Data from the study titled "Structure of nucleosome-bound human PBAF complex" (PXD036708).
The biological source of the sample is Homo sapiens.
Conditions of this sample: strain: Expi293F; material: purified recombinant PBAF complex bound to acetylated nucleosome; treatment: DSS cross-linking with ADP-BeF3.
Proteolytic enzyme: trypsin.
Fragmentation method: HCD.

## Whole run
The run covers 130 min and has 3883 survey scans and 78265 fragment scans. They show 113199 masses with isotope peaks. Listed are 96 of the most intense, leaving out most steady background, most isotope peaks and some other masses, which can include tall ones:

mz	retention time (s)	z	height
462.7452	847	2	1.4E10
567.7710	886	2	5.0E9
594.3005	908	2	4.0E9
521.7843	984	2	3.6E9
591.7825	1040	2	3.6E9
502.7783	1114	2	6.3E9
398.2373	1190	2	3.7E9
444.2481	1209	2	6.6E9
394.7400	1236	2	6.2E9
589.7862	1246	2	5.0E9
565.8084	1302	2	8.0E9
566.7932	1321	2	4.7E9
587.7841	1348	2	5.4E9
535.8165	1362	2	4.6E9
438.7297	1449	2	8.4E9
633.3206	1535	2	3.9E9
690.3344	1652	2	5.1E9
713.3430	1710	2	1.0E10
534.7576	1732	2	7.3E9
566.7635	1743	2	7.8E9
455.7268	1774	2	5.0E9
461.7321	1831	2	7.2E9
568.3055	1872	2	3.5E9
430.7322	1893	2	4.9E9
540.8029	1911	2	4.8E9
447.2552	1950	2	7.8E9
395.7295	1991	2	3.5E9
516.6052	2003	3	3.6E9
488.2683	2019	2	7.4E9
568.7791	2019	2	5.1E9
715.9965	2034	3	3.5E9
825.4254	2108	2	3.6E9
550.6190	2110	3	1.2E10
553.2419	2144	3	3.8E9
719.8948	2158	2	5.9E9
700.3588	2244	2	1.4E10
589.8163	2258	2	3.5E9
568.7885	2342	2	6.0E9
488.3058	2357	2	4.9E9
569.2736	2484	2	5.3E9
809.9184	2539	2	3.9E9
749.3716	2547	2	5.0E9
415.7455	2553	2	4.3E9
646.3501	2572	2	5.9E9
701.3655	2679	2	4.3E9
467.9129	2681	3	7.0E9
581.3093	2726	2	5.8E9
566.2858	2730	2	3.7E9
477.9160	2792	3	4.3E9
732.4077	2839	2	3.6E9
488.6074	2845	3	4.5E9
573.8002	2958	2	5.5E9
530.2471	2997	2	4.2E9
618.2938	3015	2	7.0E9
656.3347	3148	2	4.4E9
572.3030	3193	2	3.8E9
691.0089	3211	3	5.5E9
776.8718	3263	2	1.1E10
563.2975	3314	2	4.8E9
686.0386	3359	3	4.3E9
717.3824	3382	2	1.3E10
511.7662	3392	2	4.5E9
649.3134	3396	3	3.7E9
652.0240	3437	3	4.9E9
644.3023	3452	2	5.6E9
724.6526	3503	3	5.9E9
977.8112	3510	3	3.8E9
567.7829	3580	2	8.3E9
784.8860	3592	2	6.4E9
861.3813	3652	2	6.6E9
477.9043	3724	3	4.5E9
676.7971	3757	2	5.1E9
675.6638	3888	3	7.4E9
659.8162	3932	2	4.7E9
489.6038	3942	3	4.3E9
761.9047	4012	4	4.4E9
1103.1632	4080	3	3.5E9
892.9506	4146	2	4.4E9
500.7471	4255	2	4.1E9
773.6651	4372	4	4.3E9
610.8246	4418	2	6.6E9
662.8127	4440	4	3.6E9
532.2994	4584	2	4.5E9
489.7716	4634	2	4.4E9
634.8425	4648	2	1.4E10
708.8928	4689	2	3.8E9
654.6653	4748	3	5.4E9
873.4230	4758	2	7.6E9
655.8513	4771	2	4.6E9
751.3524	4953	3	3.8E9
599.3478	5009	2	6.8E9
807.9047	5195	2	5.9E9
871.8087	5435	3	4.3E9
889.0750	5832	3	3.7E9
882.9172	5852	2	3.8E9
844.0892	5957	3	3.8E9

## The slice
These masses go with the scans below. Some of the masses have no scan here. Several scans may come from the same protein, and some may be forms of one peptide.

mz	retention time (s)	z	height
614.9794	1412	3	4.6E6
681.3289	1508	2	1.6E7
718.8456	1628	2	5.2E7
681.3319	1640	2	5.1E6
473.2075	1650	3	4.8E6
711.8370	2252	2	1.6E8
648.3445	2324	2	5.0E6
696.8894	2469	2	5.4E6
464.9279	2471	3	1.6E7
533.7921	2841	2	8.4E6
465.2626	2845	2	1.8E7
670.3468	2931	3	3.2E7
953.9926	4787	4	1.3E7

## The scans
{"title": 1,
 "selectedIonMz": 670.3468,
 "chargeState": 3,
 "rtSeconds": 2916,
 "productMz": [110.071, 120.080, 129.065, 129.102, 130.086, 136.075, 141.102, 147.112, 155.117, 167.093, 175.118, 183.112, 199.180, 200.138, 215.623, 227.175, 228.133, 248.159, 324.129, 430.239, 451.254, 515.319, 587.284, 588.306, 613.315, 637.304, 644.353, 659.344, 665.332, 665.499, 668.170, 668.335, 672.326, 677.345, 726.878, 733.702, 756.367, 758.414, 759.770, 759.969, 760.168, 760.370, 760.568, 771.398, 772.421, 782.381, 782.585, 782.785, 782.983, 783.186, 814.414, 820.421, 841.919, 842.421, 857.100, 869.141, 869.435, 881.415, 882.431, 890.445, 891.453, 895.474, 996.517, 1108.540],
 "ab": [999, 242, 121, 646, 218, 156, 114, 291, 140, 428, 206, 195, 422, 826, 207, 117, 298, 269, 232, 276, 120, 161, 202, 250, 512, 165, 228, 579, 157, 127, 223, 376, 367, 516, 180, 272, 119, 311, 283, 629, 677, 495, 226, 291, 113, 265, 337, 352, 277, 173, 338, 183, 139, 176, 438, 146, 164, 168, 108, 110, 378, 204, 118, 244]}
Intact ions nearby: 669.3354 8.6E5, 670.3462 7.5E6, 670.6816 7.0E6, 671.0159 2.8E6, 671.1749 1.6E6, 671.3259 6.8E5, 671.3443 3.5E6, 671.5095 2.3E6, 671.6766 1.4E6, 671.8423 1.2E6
Ranked matches:
1. NLVFRDFTDEKEGPITK (0.90)
Protein: AT-rich interactive domain-containing protein 2 (ARID2, Q68CP9)
Peak annotations: y1 +K at 147.112, y2 +T at 248.159, y5 +GPI at 515.319, y6 +E at 644.353, y8++ +EK at 451.254, y14++ at 841.919, y15++ +V at 891.453, b2 +NL at 228.133, b9 at 1108.540, y1-H2O at 129.102, y1-NH3 at 130.086, a2 at 200.138, immonium F at 120.080, y14++ isotope at 842.421

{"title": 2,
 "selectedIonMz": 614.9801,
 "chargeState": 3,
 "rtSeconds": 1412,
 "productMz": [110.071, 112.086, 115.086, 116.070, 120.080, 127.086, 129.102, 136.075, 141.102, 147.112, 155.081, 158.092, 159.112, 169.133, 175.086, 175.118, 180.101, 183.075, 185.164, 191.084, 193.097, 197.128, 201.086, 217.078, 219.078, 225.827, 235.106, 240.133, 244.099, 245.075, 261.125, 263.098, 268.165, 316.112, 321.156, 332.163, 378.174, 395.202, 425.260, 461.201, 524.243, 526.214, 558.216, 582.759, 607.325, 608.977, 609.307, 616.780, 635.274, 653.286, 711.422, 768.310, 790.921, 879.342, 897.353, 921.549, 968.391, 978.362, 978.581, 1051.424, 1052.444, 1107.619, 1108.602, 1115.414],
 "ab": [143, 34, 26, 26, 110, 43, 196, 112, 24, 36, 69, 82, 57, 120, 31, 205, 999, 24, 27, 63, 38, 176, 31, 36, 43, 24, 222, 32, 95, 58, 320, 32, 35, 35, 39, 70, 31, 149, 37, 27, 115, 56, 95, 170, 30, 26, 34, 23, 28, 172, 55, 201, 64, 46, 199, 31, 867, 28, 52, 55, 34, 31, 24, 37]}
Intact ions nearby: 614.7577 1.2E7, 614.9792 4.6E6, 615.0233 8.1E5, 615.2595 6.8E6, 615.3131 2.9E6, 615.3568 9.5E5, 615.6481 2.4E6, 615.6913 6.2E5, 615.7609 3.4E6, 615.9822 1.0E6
Ranked matches:
1. DFTDEKEGPITK[Carbamidomethyl]HIR (0.70)
Protein: AT-rich interactive domain-containing protein 2 (ARID2, Q68CP9), if the peptide is right
Peak annotations: y1 +R at 175.118, y3 +HI at 425.260, y5 +TK[Carbamidomethyl] at 711.422, y7 +PI at 921.549, y8 +G at 978.581, y9 +E at 1107.619, y13++ at 790.921, b2 +DF at 263.098, y1-NH3 at 158.092, a2 at 235.106, precursor-H2O+++ at 608.977, precursor-NH3+++ at 609.307, immonium H at 110.071, immonium R-NH3 at 112.086, immonium F at 120.080

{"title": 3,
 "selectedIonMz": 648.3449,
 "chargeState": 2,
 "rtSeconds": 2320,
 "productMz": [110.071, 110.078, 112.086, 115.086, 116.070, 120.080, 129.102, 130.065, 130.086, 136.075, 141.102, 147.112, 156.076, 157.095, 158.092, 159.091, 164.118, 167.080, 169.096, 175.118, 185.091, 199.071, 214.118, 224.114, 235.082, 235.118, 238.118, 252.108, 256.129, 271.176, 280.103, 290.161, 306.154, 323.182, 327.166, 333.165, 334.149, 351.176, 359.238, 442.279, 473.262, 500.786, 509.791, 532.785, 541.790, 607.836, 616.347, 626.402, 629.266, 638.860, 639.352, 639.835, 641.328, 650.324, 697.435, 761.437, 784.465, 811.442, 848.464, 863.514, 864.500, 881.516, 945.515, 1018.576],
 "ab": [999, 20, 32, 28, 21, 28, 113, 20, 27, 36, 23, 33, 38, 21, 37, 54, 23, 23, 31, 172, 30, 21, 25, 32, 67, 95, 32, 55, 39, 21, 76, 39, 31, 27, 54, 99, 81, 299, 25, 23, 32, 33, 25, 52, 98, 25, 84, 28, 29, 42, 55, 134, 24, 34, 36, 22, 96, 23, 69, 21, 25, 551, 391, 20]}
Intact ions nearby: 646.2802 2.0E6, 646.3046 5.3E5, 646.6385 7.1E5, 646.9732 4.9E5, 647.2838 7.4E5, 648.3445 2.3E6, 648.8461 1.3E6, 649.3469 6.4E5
Ranked matches:
1. VNHPSAALM[Oxidation]ALR (0.99)
Protein: AT-rich interactive domain-containing protein 2 (ARID2, Q68CP9)
Peak annotations: y1 +R at 175.118, y3 +AL at 359.238, y7 at 761.437, y8 +S at 848.464, y9 +P at 945.515, y9++ at 473.262, y10++ +H at 541.790, b2 +VN at 214.118, b3 +H at 351.176, y1-NH3 at 158.092, y2-NH3 at 271.176, y7-CH4SO at 697.435, y8-CH4SO at 784.465, y9-CH4SO at 881.516, y10-CH4SO at 1018.576, y10-CH4SO++ at 509.791, y10-H2O++ at 532.785, b3-H2O at 333.165, b3-NH3 at 334.149, a3 at 323.182, precursor-CH4SO++ at 616.347, precursor-NH3++ at 639.835, internal PS-CO at 157.095, internal PS-H2O at 167.080, internal PS at 185.091, internal NH-CO at 224.114, internal HP at 235.118, internal PSA-H2O at 238.118, internal NH at 252.108, internal PSA at 256.129, internal PSAA at 327.166, immonium H at 110.071, immonium R-NH3 at 112.086

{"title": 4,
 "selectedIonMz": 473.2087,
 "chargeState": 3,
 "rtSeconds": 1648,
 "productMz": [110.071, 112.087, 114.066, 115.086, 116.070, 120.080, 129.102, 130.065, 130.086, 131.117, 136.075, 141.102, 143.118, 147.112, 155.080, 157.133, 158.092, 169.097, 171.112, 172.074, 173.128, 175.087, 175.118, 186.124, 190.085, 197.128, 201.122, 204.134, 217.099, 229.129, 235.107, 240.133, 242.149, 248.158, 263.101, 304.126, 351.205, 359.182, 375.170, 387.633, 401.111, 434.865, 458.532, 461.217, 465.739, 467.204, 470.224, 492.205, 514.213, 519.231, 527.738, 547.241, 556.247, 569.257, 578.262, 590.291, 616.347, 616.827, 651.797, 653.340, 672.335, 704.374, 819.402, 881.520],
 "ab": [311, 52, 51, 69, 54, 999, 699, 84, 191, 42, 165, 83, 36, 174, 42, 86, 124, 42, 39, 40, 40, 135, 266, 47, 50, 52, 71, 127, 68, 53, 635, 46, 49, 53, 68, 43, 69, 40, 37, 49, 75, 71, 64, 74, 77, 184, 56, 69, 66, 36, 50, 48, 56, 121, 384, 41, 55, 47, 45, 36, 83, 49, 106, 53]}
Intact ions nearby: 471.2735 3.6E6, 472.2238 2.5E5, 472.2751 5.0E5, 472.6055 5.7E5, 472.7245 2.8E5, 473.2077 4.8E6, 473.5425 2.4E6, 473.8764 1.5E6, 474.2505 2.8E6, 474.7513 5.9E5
Ranked matches:
1. DFTDEKEGPITK with a calcium ion in place of two protons (+37.947 Da) (unlocalised) (0.90)
Protein: AT-rich interactive domain-containing protein 2 (ARID2, Q68CP9)
Peak annotations: y1 +K at 147.112, y2 +T at 248.158, y8++ at 470.224, y9++ +D at 527.738, y10++ +T at 578.262, y11++ +F at 651.797, y11+++ at 434.865, b2 +DF at 263.101, y1-H2O at 129.102, y1-NH3 at 130.086, y2-NH3++ at 116.070, y8-H2O++ at 461.217, y10-H2O++ at 569.257, a2 at 235.107, precursor-H2O+++ at 467.204, internal GP at 155.080, immonium F at 120.080

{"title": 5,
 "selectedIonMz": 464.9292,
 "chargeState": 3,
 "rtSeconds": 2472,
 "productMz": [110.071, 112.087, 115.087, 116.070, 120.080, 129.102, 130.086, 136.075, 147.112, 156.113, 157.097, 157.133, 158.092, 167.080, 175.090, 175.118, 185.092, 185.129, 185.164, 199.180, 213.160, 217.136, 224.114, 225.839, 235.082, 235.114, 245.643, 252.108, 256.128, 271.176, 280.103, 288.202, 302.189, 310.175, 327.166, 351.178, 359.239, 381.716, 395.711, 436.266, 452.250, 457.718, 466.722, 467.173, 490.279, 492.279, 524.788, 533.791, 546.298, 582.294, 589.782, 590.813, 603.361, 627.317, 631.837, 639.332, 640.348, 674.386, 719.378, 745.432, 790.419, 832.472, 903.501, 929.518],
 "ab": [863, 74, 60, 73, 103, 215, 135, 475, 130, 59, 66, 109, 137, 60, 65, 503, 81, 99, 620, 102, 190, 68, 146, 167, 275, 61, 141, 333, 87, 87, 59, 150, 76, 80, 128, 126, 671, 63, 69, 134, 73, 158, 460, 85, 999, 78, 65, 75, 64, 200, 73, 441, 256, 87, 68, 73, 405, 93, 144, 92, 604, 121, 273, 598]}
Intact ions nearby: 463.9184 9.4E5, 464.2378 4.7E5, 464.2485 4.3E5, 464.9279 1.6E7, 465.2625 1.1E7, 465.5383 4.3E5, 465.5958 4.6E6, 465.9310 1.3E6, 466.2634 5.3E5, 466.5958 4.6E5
Ranked matches:
1. IVNHPSAALMALR (0.99)
Protein: AT-rich interactive domain-containing protein 2 (ARID2, Q68CP9)
Peak annotations: y1 +R at 175.118, y2 +L at 288.202, y3 +A at 359.239, y4 +M at 490.279, y4++ at 245.643, y5 +L at 603.361, y5++ at 302.189, y7 +AA at 745.432, y8 +S at 832.472, y9 +P at 929.518, y10++ +H at 533.791, y11++ +N at 590.813, y12++ +V at 640.348, b2 +IV at 213.160, b7 at 719.378, b8 +A at 790.419, b8++ at 395.711, b9 +L at 903.501, b9++ at 452.250, y1-NH3 at 158.092, y2-NH3 at 271.176, y10-H2O++ at 524.788, y11-NH3++ at 582.294, y12-NH3++ at 631.837, b3-NH3 at 310.175, a2 at 185.164, internal PS-CO at 157.097, internal AL-CO at 157.133, internal PS-H2O at 167.080, internal PS at 185.092, internal AL at 185.129, internal NH-CO at 224.114, internal NH at 252.108, internal PSA at 256.128, internal PSAA at 327.166, internal VNH at 351.178, immonium H at 110.071, immonium R-NH3 at 112.087

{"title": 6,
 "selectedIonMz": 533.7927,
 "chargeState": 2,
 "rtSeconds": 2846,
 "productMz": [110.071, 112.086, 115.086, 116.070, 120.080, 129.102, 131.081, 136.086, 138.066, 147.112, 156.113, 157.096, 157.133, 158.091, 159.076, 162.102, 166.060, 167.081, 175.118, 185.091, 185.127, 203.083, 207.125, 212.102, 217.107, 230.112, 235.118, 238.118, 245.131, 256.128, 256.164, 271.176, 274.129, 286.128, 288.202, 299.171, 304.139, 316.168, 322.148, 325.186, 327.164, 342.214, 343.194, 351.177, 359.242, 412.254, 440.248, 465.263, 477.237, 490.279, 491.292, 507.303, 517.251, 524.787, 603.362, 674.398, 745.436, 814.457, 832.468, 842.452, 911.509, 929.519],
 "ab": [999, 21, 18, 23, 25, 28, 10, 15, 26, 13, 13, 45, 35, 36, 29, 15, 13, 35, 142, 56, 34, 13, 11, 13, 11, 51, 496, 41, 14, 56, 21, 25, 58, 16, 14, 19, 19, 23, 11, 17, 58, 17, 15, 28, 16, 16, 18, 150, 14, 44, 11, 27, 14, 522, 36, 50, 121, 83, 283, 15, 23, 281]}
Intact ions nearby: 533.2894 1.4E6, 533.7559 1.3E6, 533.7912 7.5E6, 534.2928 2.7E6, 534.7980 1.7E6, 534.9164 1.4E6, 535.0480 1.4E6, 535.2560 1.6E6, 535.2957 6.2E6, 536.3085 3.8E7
Relative to scan 5, this peptide measures about 326.19 Da lighter. Recurring here: scan 5's y1, y2, y3, y4, y5, y7, y8 and y9.
Ranked matches:
1. HPSAALMALR (0.99)
Protein: AT-rich interactive domain-containing protein 2 (ARID2, Q68CP9)
Peak annotations: y1 +R at 175.118, y2 +L at 288.202, y3 +A at 359.242, y4 +M at 490.279, y5 +L at 603.362, y6 +A at 674.398, y7 +A at 745.436, y8 +S at 832.468, y9 +P at 929.519, y9++ at 465.263, b2 +HP at 235.118, b3 +S at 322.148, y1-NH3 at 158.091, y2-NH3 at 271.176, y3-NH3 at 342.214, y8-H2O at 814.457, y9-H2O at 911.509, b2-H2O at 217.107, b3-H2O at 304.139, a2 at 207.125, precursor-H2O++ at 524.787, internal SA-CO at 131.081, internal PS-CO at 157.096, internal AL-CO at 157.133, internal SA at 159.076, internal PS-H2O at 167.081, internal PS at 185.091, internal AL at 185.127, internal MA at 203.083, internal SAA-H2O at 212.102, internal SAA at 230.112, internal PSA-H2O at 238.118, internal LM at 245.131, internal PSA at 256.128, internal AAL at 256.164, internal ALM at 316.168, internal PSAA at 327.164, internal SAAL at 343.194, internal PSAAL at 440.248, immonium H at 110.071, immonium R-NH3 at 112.086

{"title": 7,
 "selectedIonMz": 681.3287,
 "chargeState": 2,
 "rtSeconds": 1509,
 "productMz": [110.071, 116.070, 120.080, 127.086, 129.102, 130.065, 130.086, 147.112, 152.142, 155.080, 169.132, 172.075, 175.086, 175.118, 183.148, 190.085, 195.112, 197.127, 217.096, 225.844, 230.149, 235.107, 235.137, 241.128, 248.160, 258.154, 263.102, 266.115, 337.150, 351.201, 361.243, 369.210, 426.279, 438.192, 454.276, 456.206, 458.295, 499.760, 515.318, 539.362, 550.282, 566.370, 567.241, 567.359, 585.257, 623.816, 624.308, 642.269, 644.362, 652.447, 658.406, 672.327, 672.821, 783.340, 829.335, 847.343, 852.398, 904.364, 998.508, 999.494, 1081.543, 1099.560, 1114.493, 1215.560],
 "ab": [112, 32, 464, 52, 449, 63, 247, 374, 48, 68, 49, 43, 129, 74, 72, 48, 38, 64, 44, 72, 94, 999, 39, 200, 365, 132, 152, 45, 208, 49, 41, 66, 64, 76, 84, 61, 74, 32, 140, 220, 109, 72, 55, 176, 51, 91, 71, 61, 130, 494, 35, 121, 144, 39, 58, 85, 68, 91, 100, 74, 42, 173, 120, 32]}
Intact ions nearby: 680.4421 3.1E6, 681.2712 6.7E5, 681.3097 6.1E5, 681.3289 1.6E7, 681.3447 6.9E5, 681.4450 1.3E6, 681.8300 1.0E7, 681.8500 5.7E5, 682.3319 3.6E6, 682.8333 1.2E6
Against scan 4, the neutral mass is about 55.96 Da lighter. Shared peaks include scan 4's b2, y1 and y2. Shifted by that mass, divided by the ion's charge: scan 4's y9++ to 499.760, y10++ to 550.282, y11++ to 623.816.
Ranked matches:
1. DFTD[Dehydrated]EKEGPITK (0.60)
2. DFTDE[Dehydrated]KEGPITK (0.25)
3. DFT[Dehydrated]DEKEGPITK (0.05)
The peaks do not settle the modification site.
Protein: AT-rich interactive domain-containing protein 2 (ARID2, Q68CP9)
Peak annotations (top candidate): y1 +K at 147.112, y2 +T at 248.160, y3 +I at 361.243, y4 +P at 458.295, y5 +G at 515.318, y6 +E at 644.362, y9 +D[Dehydrated]EK at 998.508, y9++ at 499.760, y10 +T at 1099.560, y10++ at 550.282, y11++ +F at 623.816, b2 +DF at 263.102, b7 at 847.343, b8 +G at 904.364, b10 +PI at 1114.493, y1-H2O at 129.102, y1-NH3 at 130.086, y2-H2O at 230.149, y10-H2O at 1081.543, b7-H2O at 829.335, a2 at 235.107, precursor-H2O++ at 672.327, precursor-NH3++ at 672.821, internal GP-CO at 127.086, internal GP at 155.080, internal GPIT at 369.210, internal TD[Dehydrated]EK at 456.206, immonium F at 120.080

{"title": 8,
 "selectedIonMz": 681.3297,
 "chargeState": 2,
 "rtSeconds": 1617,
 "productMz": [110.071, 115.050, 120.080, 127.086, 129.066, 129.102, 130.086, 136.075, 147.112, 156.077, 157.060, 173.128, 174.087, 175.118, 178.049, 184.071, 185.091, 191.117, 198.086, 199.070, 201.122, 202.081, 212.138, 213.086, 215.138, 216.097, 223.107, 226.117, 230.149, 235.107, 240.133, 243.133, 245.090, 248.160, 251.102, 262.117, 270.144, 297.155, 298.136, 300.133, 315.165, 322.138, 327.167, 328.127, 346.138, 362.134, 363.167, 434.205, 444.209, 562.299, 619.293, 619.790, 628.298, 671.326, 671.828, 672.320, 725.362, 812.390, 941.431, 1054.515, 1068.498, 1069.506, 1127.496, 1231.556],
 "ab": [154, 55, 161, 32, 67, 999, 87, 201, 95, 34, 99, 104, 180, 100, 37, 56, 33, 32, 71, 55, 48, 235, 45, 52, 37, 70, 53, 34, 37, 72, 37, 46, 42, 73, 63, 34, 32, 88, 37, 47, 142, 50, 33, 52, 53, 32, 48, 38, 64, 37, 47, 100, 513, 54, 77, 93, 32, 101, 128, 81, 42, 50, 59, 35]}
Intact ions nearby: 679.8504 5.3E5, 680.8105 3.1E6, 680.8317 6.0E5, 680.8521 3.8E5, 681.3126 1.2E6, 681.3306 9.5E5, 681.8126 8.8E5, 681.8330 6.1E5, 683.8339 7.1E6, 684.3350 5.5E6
Ranked matches:
1. D[Dehydrated]FTDEKEGPITK (0.35)
Protein: AT-rich interactive domain-containing protein 2 (ARID2, Q68CP9), if the peptide is right
Peak annotations: y1 +K at 147.112, y2 +T at 248.160, b2 +D[Dehydrated]F at 245.090, b3 +T at 346.138, y1-H2O at 129.102, y1-NH3 at 130.086, y2-H2O at 230.149, b3-H2O at 328.127, precursor-H2O++ at 672.320, immonium F at 120.080

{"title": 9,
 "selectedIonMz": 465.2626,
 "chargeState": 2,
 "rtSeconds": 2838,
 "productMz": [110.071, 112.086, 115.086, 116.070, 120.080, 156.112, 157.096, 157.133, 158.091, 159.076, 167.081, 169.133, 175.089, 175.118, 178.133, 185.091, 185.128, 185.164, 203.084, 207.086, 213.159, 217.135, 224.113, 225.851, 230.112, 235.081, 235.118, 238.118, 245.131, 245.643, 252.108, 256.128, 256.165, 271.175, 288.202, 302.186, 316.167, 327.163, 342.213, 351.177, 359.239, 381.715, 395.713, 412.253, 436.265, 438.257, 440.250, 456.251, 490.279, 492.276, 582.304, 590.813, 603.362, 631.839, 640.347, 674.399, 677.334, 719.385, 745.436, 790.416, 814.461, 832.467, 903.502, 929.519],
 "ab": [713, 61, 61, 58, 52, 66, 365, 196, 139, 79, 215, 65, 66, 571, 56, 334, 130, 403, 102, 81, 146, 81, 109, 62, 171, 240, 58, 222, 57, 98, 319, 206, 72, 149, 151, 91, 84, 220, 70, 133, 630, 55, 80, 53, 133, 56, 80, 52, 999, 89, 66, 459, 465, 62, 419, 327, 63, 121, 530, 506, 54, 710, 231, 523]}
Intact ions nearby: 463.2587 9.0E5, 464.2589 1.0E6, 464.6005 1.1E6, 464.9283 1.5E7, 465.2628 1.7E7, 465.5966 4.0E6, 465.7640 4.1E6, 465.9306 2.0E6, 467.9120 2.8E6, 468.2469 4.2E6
Against scan 6, the neutral mass is about 137.06 Da lighter. Recurring here: that scan's y1, y2, y3, y4, y5, y6, y7 and y8. Moved by the same mass: scan 6's b3 to 185.091 (b2 here).
Ranked matches:
1. PSAALMALR (0.99)
Protein: AT-rich interactive domain-containing protein 2 (ARID2, Q68CP9)
Peak annotations: y1 +R at 175.118, y2 +L at 288.202, y3 +A at 359.239, y4 +M at 490.279, y4++ at 245.643, y5 +L at 603.362, y5++ at 302.186, y6 +A at 674.399, y7 +A at 745.436, y8 +S at 832.467, b2 +PS at 185.091, b3 +A at 256.128, b4 +A at 327.163, b5 +L at 440.250, y1-NH3 at 158.091, y2-NH3 at 271.175, y3-NH3 at 342.213, y8-H2O at 814.461, b2-H2O at 167.081, b3-H2O at 238.118, a2 at 157.096, a5 at 412.253, precursor at 929.519, internal AL-CO at 157.133, internal SA at 159.076, internal MA-CO at 175.089, internal AL at 185.128, internal MA at 203.084, internal LM-CO at 217.135, internal SAA at 230.112, internal LM at 245.131, internal AAL at 256.165, internal ALM at 316.167, immonium R-NH3 at 112.086

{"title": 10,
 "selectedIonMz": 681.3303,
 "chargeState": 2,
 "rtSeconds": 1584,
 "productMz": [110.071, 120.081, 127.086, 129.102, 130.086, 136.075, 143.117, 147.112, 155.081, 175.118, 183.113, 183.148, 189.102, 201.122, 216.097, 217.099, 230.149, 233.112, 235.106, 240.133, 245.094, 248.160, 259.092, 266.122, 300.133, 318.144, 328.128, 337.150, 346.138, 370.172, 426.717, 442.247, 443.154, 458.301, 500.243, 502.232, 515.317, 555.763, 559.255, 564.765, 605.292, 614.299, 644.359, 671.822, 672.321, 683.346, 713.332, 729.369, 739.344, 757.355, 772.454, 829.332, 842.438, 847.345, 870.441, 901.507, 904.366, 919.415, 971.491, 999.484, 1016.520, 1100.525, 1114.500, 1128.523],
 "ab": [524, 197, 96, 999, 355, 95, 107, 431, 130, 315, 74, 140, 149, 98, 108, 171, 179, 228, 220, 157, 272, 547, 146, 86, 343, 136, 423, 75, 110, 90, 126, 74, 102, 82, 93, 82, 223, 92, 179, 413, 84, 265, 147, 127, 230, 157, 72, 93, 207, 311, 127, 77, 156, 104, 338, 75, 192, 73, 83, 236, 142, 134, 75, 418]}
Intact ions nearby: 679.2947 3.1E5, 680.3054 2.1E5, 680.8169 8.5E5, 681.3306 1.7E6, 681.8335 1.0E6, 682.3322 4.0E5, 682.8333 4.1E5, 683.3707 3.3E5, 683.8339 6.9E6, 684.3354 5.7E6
Relative to scan 1, this peptide measures about 647.37 Da lighter. The peaks in common include scan 1's y1, y2, y5 and y6.
Ranked matches:
1. D[Dehydrated]FTDEKEGPITK (0.85)
Protein: AT-rich interactive domain-containing protein 2 (ARID2, Q68CP9)
Peak annotations: y1 +K at 147.112, y2 +T at 248.160, y4 +PI at 458.301, y5 +G at 515.317, y6 +E at 644.359, y7 +K at 772.454, y9 +DE at 1016.520, b2 +D[Dehydrated]F at 245.094, b3 +T at 346.138, b7 at 847.345, b8 +G at 904.366, b10 +PI at 1114.500, y1-H2O at 129.102, y1-NH3 at 130.086, y2-H2O at 230.149, y8-H2O++ at 442.247, b3-H2O at 328.128, b4-H2O at 443.154, b7-H2O at 829.332, a2 at 217.099, a3 at 318.144, precursor-H2O++ at 672.321, immonium F at 120.081

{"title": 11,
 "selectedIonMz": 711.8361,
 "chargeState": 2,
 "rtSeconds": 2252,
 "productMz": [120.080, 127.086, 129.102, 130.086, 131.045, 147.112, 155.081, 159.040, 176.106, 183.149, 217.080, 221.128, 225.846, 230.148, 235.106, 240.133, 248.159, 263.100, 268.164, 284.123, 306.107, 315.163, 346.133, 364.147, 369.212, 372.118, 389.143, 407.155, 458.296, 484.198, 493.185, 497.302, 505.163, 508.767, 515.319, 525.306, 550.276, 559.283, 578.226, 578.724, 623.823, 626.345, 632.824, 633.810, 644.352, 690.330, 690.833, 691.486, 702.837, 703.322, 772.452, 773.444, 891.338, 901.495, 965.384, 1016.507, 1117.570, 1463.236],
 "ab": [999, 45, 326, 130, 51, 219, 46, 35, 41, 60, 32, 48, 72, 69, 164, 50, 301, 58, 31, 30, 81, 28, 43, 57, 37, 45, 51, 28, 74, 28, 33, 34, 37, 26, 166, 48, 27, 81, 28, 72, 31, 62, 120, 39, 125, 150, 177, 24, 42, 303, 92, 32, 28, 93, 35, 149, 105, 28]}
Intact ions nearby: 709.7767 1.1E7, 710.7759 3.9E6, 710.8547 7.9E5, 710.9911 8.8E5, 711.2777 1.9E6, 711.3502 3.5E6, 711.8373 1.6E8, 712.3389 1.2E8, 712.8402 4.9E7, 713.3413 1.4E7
Relative to scan 10, this peptide measures about 61.01 Da heavier. The peaks in common include scan 10's y1, y2, y4, y5, y6 and y7. Moved by the same mass: scan 10's b2 to 306.107, b3 to 407.155, b8 to 965.384.
Ranked matches:
1. [Carbamyl]-DFTDEKEGPITK (0.90)
Protein: AT-rich interactive domain-containing protein 2 (ARID2, Q68CP9)
Peak annotations: y1 +K at 147.112, y2 +T at 248.159, y4 +PI at 458.296, y5 +G at 515.319, y6 +E at 644.352, y7 +K at 772.452, y8 +E at 901.495, y9++ +D at 508.767, y10 +T at 1117.570, y10++ at 559.283, y11++ +F at 632.824, b1 +[Carbamyl]-D at 159.040, b2 +F at 306.107, b3 +T at 407.155, b8 at 965.384, y1-H2O at 129.102, y1-NH3 at 130.086, y2-H2O at 230.148, y5-H2O at 497.302, y6-H2O at 626.345, y10-H2O++ at 550.276, y11-H2O++ at 623.823, b3-H2O at 389.143, b7-NH3 at 891.338, a1 at 131.045, precursor-H2O++ at 702.837, precursor-NH3++ at 703.322, internal GP-CO at 127.086, internal GP at 155.081, internal TD at 217.080, internal GPI at 268.164, internal EGP at 284.123, internal KEG at 315.163, internal FTD at 364.147, internal GPIT at 369.212, immonium F at 120.080

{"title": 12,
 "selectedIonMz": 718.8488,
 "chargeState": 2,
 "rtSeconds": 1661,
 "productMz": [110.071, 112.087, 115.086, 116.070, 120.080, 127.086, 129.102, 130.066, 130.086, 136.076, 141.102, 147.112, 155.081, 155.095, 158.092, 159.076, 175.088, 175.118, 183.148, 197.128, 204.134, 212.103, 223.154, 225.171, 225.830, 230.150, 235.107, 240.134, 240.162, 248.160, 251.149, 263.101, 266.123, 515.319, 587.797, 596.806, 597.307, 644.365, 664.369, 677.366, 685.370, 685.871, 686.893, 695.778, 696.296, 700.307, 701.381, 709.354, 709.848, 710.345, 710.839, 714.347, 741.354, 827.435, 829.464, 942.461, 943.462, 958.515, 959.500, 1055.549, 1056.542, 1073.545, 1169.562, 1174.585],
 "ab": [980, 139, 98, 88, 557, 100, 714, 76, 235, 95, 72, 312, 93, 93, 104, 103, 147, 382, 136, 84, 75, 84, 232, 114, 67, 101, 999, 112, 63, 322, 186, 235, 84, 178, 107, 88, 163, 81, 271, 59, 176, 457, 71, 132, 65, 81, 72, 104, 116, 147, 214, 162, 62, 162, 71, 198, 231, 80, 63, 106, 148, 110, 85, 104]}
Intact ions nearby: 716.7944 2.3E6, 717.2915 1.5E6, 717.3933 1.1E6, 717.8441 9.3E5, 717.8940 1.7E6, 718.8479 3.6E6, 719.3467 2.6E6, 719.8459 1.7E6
Ranked matches:
1. DFTDEK[Carbamidomethyl]EGPITK (0.20)
2. DFTDEKE[Carbamidomethyl]GPITK (0.20)
The peaks do not settle the modification site.
Protein: AT-rich interactive domain-containing protein 2 (ARID2, Q68CP9), if the peptide is right
Peak annotations (top candidate): y1 +K at 147.112, y2 +T at 248.160, y5 +GPI at 515.319, y6 +E at 644.365, y7 +K[Carbamidomethyl] at 829.464, y8 +E at 958.515, y9 +D at 1073.545, y10 +T at 1174.585, y10++ at 587.797, b2 +DF at 263.101, y1-H2O at 129.102, y1-NH3 at 130.086, y2-H2O at 230.150, y9-H2O at 1055.549, a2 at 235.107, precursor-H2O++ at 709.848, immonium F at 120.080, precursor-H2O++ isotope at 710.345

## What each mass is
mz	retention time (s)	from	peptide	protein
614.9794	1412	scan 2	DFTDEKEGPITK[Carbamidomethyl]HIR (uncertain)	ARID2, if the peptide is right
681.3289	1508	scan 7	DFTD[Dehydrated]EKEGPITK (site uncertain)	ARID2
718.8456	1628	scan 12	DFTDEK[Carbamidomethyl]EGPITK (only a guess)	ARID2, if the peptide is right
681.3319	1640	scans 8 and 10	D[Dehydrated]FTDEKEGPITK	ARID2
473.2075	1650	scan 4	DFTDEKEGPITK + a calcium ion in place of two protons (+37.947 Da) (site open)	ARID2
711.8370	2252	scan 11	[Carbamyl]-DFTDEKEGPITK	ARID2
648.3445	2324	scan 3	VNHPSAALM[Oxidation]ALR	ARID2
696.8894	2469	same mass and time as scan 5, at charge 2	IVNHPSAALMALR	ARID2
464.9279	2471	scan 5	IVNHPSAALMALR	ARID2
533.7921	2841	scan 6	HPSAALMALR	ARID2
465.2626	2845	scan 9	PSAALMALR	ARID2
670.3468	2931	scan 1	NLVFRDFTDEKEGPITK	ARID2
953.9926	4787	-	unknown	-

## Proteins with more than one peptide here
- Scans 1, 3, 4, 5, 6, 7, 9, 10 and 11: 6 peptides of AT-rich interactive domain-containing protein 2 (ARID2, Q68CP9). These scans cover residues 1733-1745 and 1750-1766 of its 1835 residues. Scans 2, 8 and 12 may belong here too.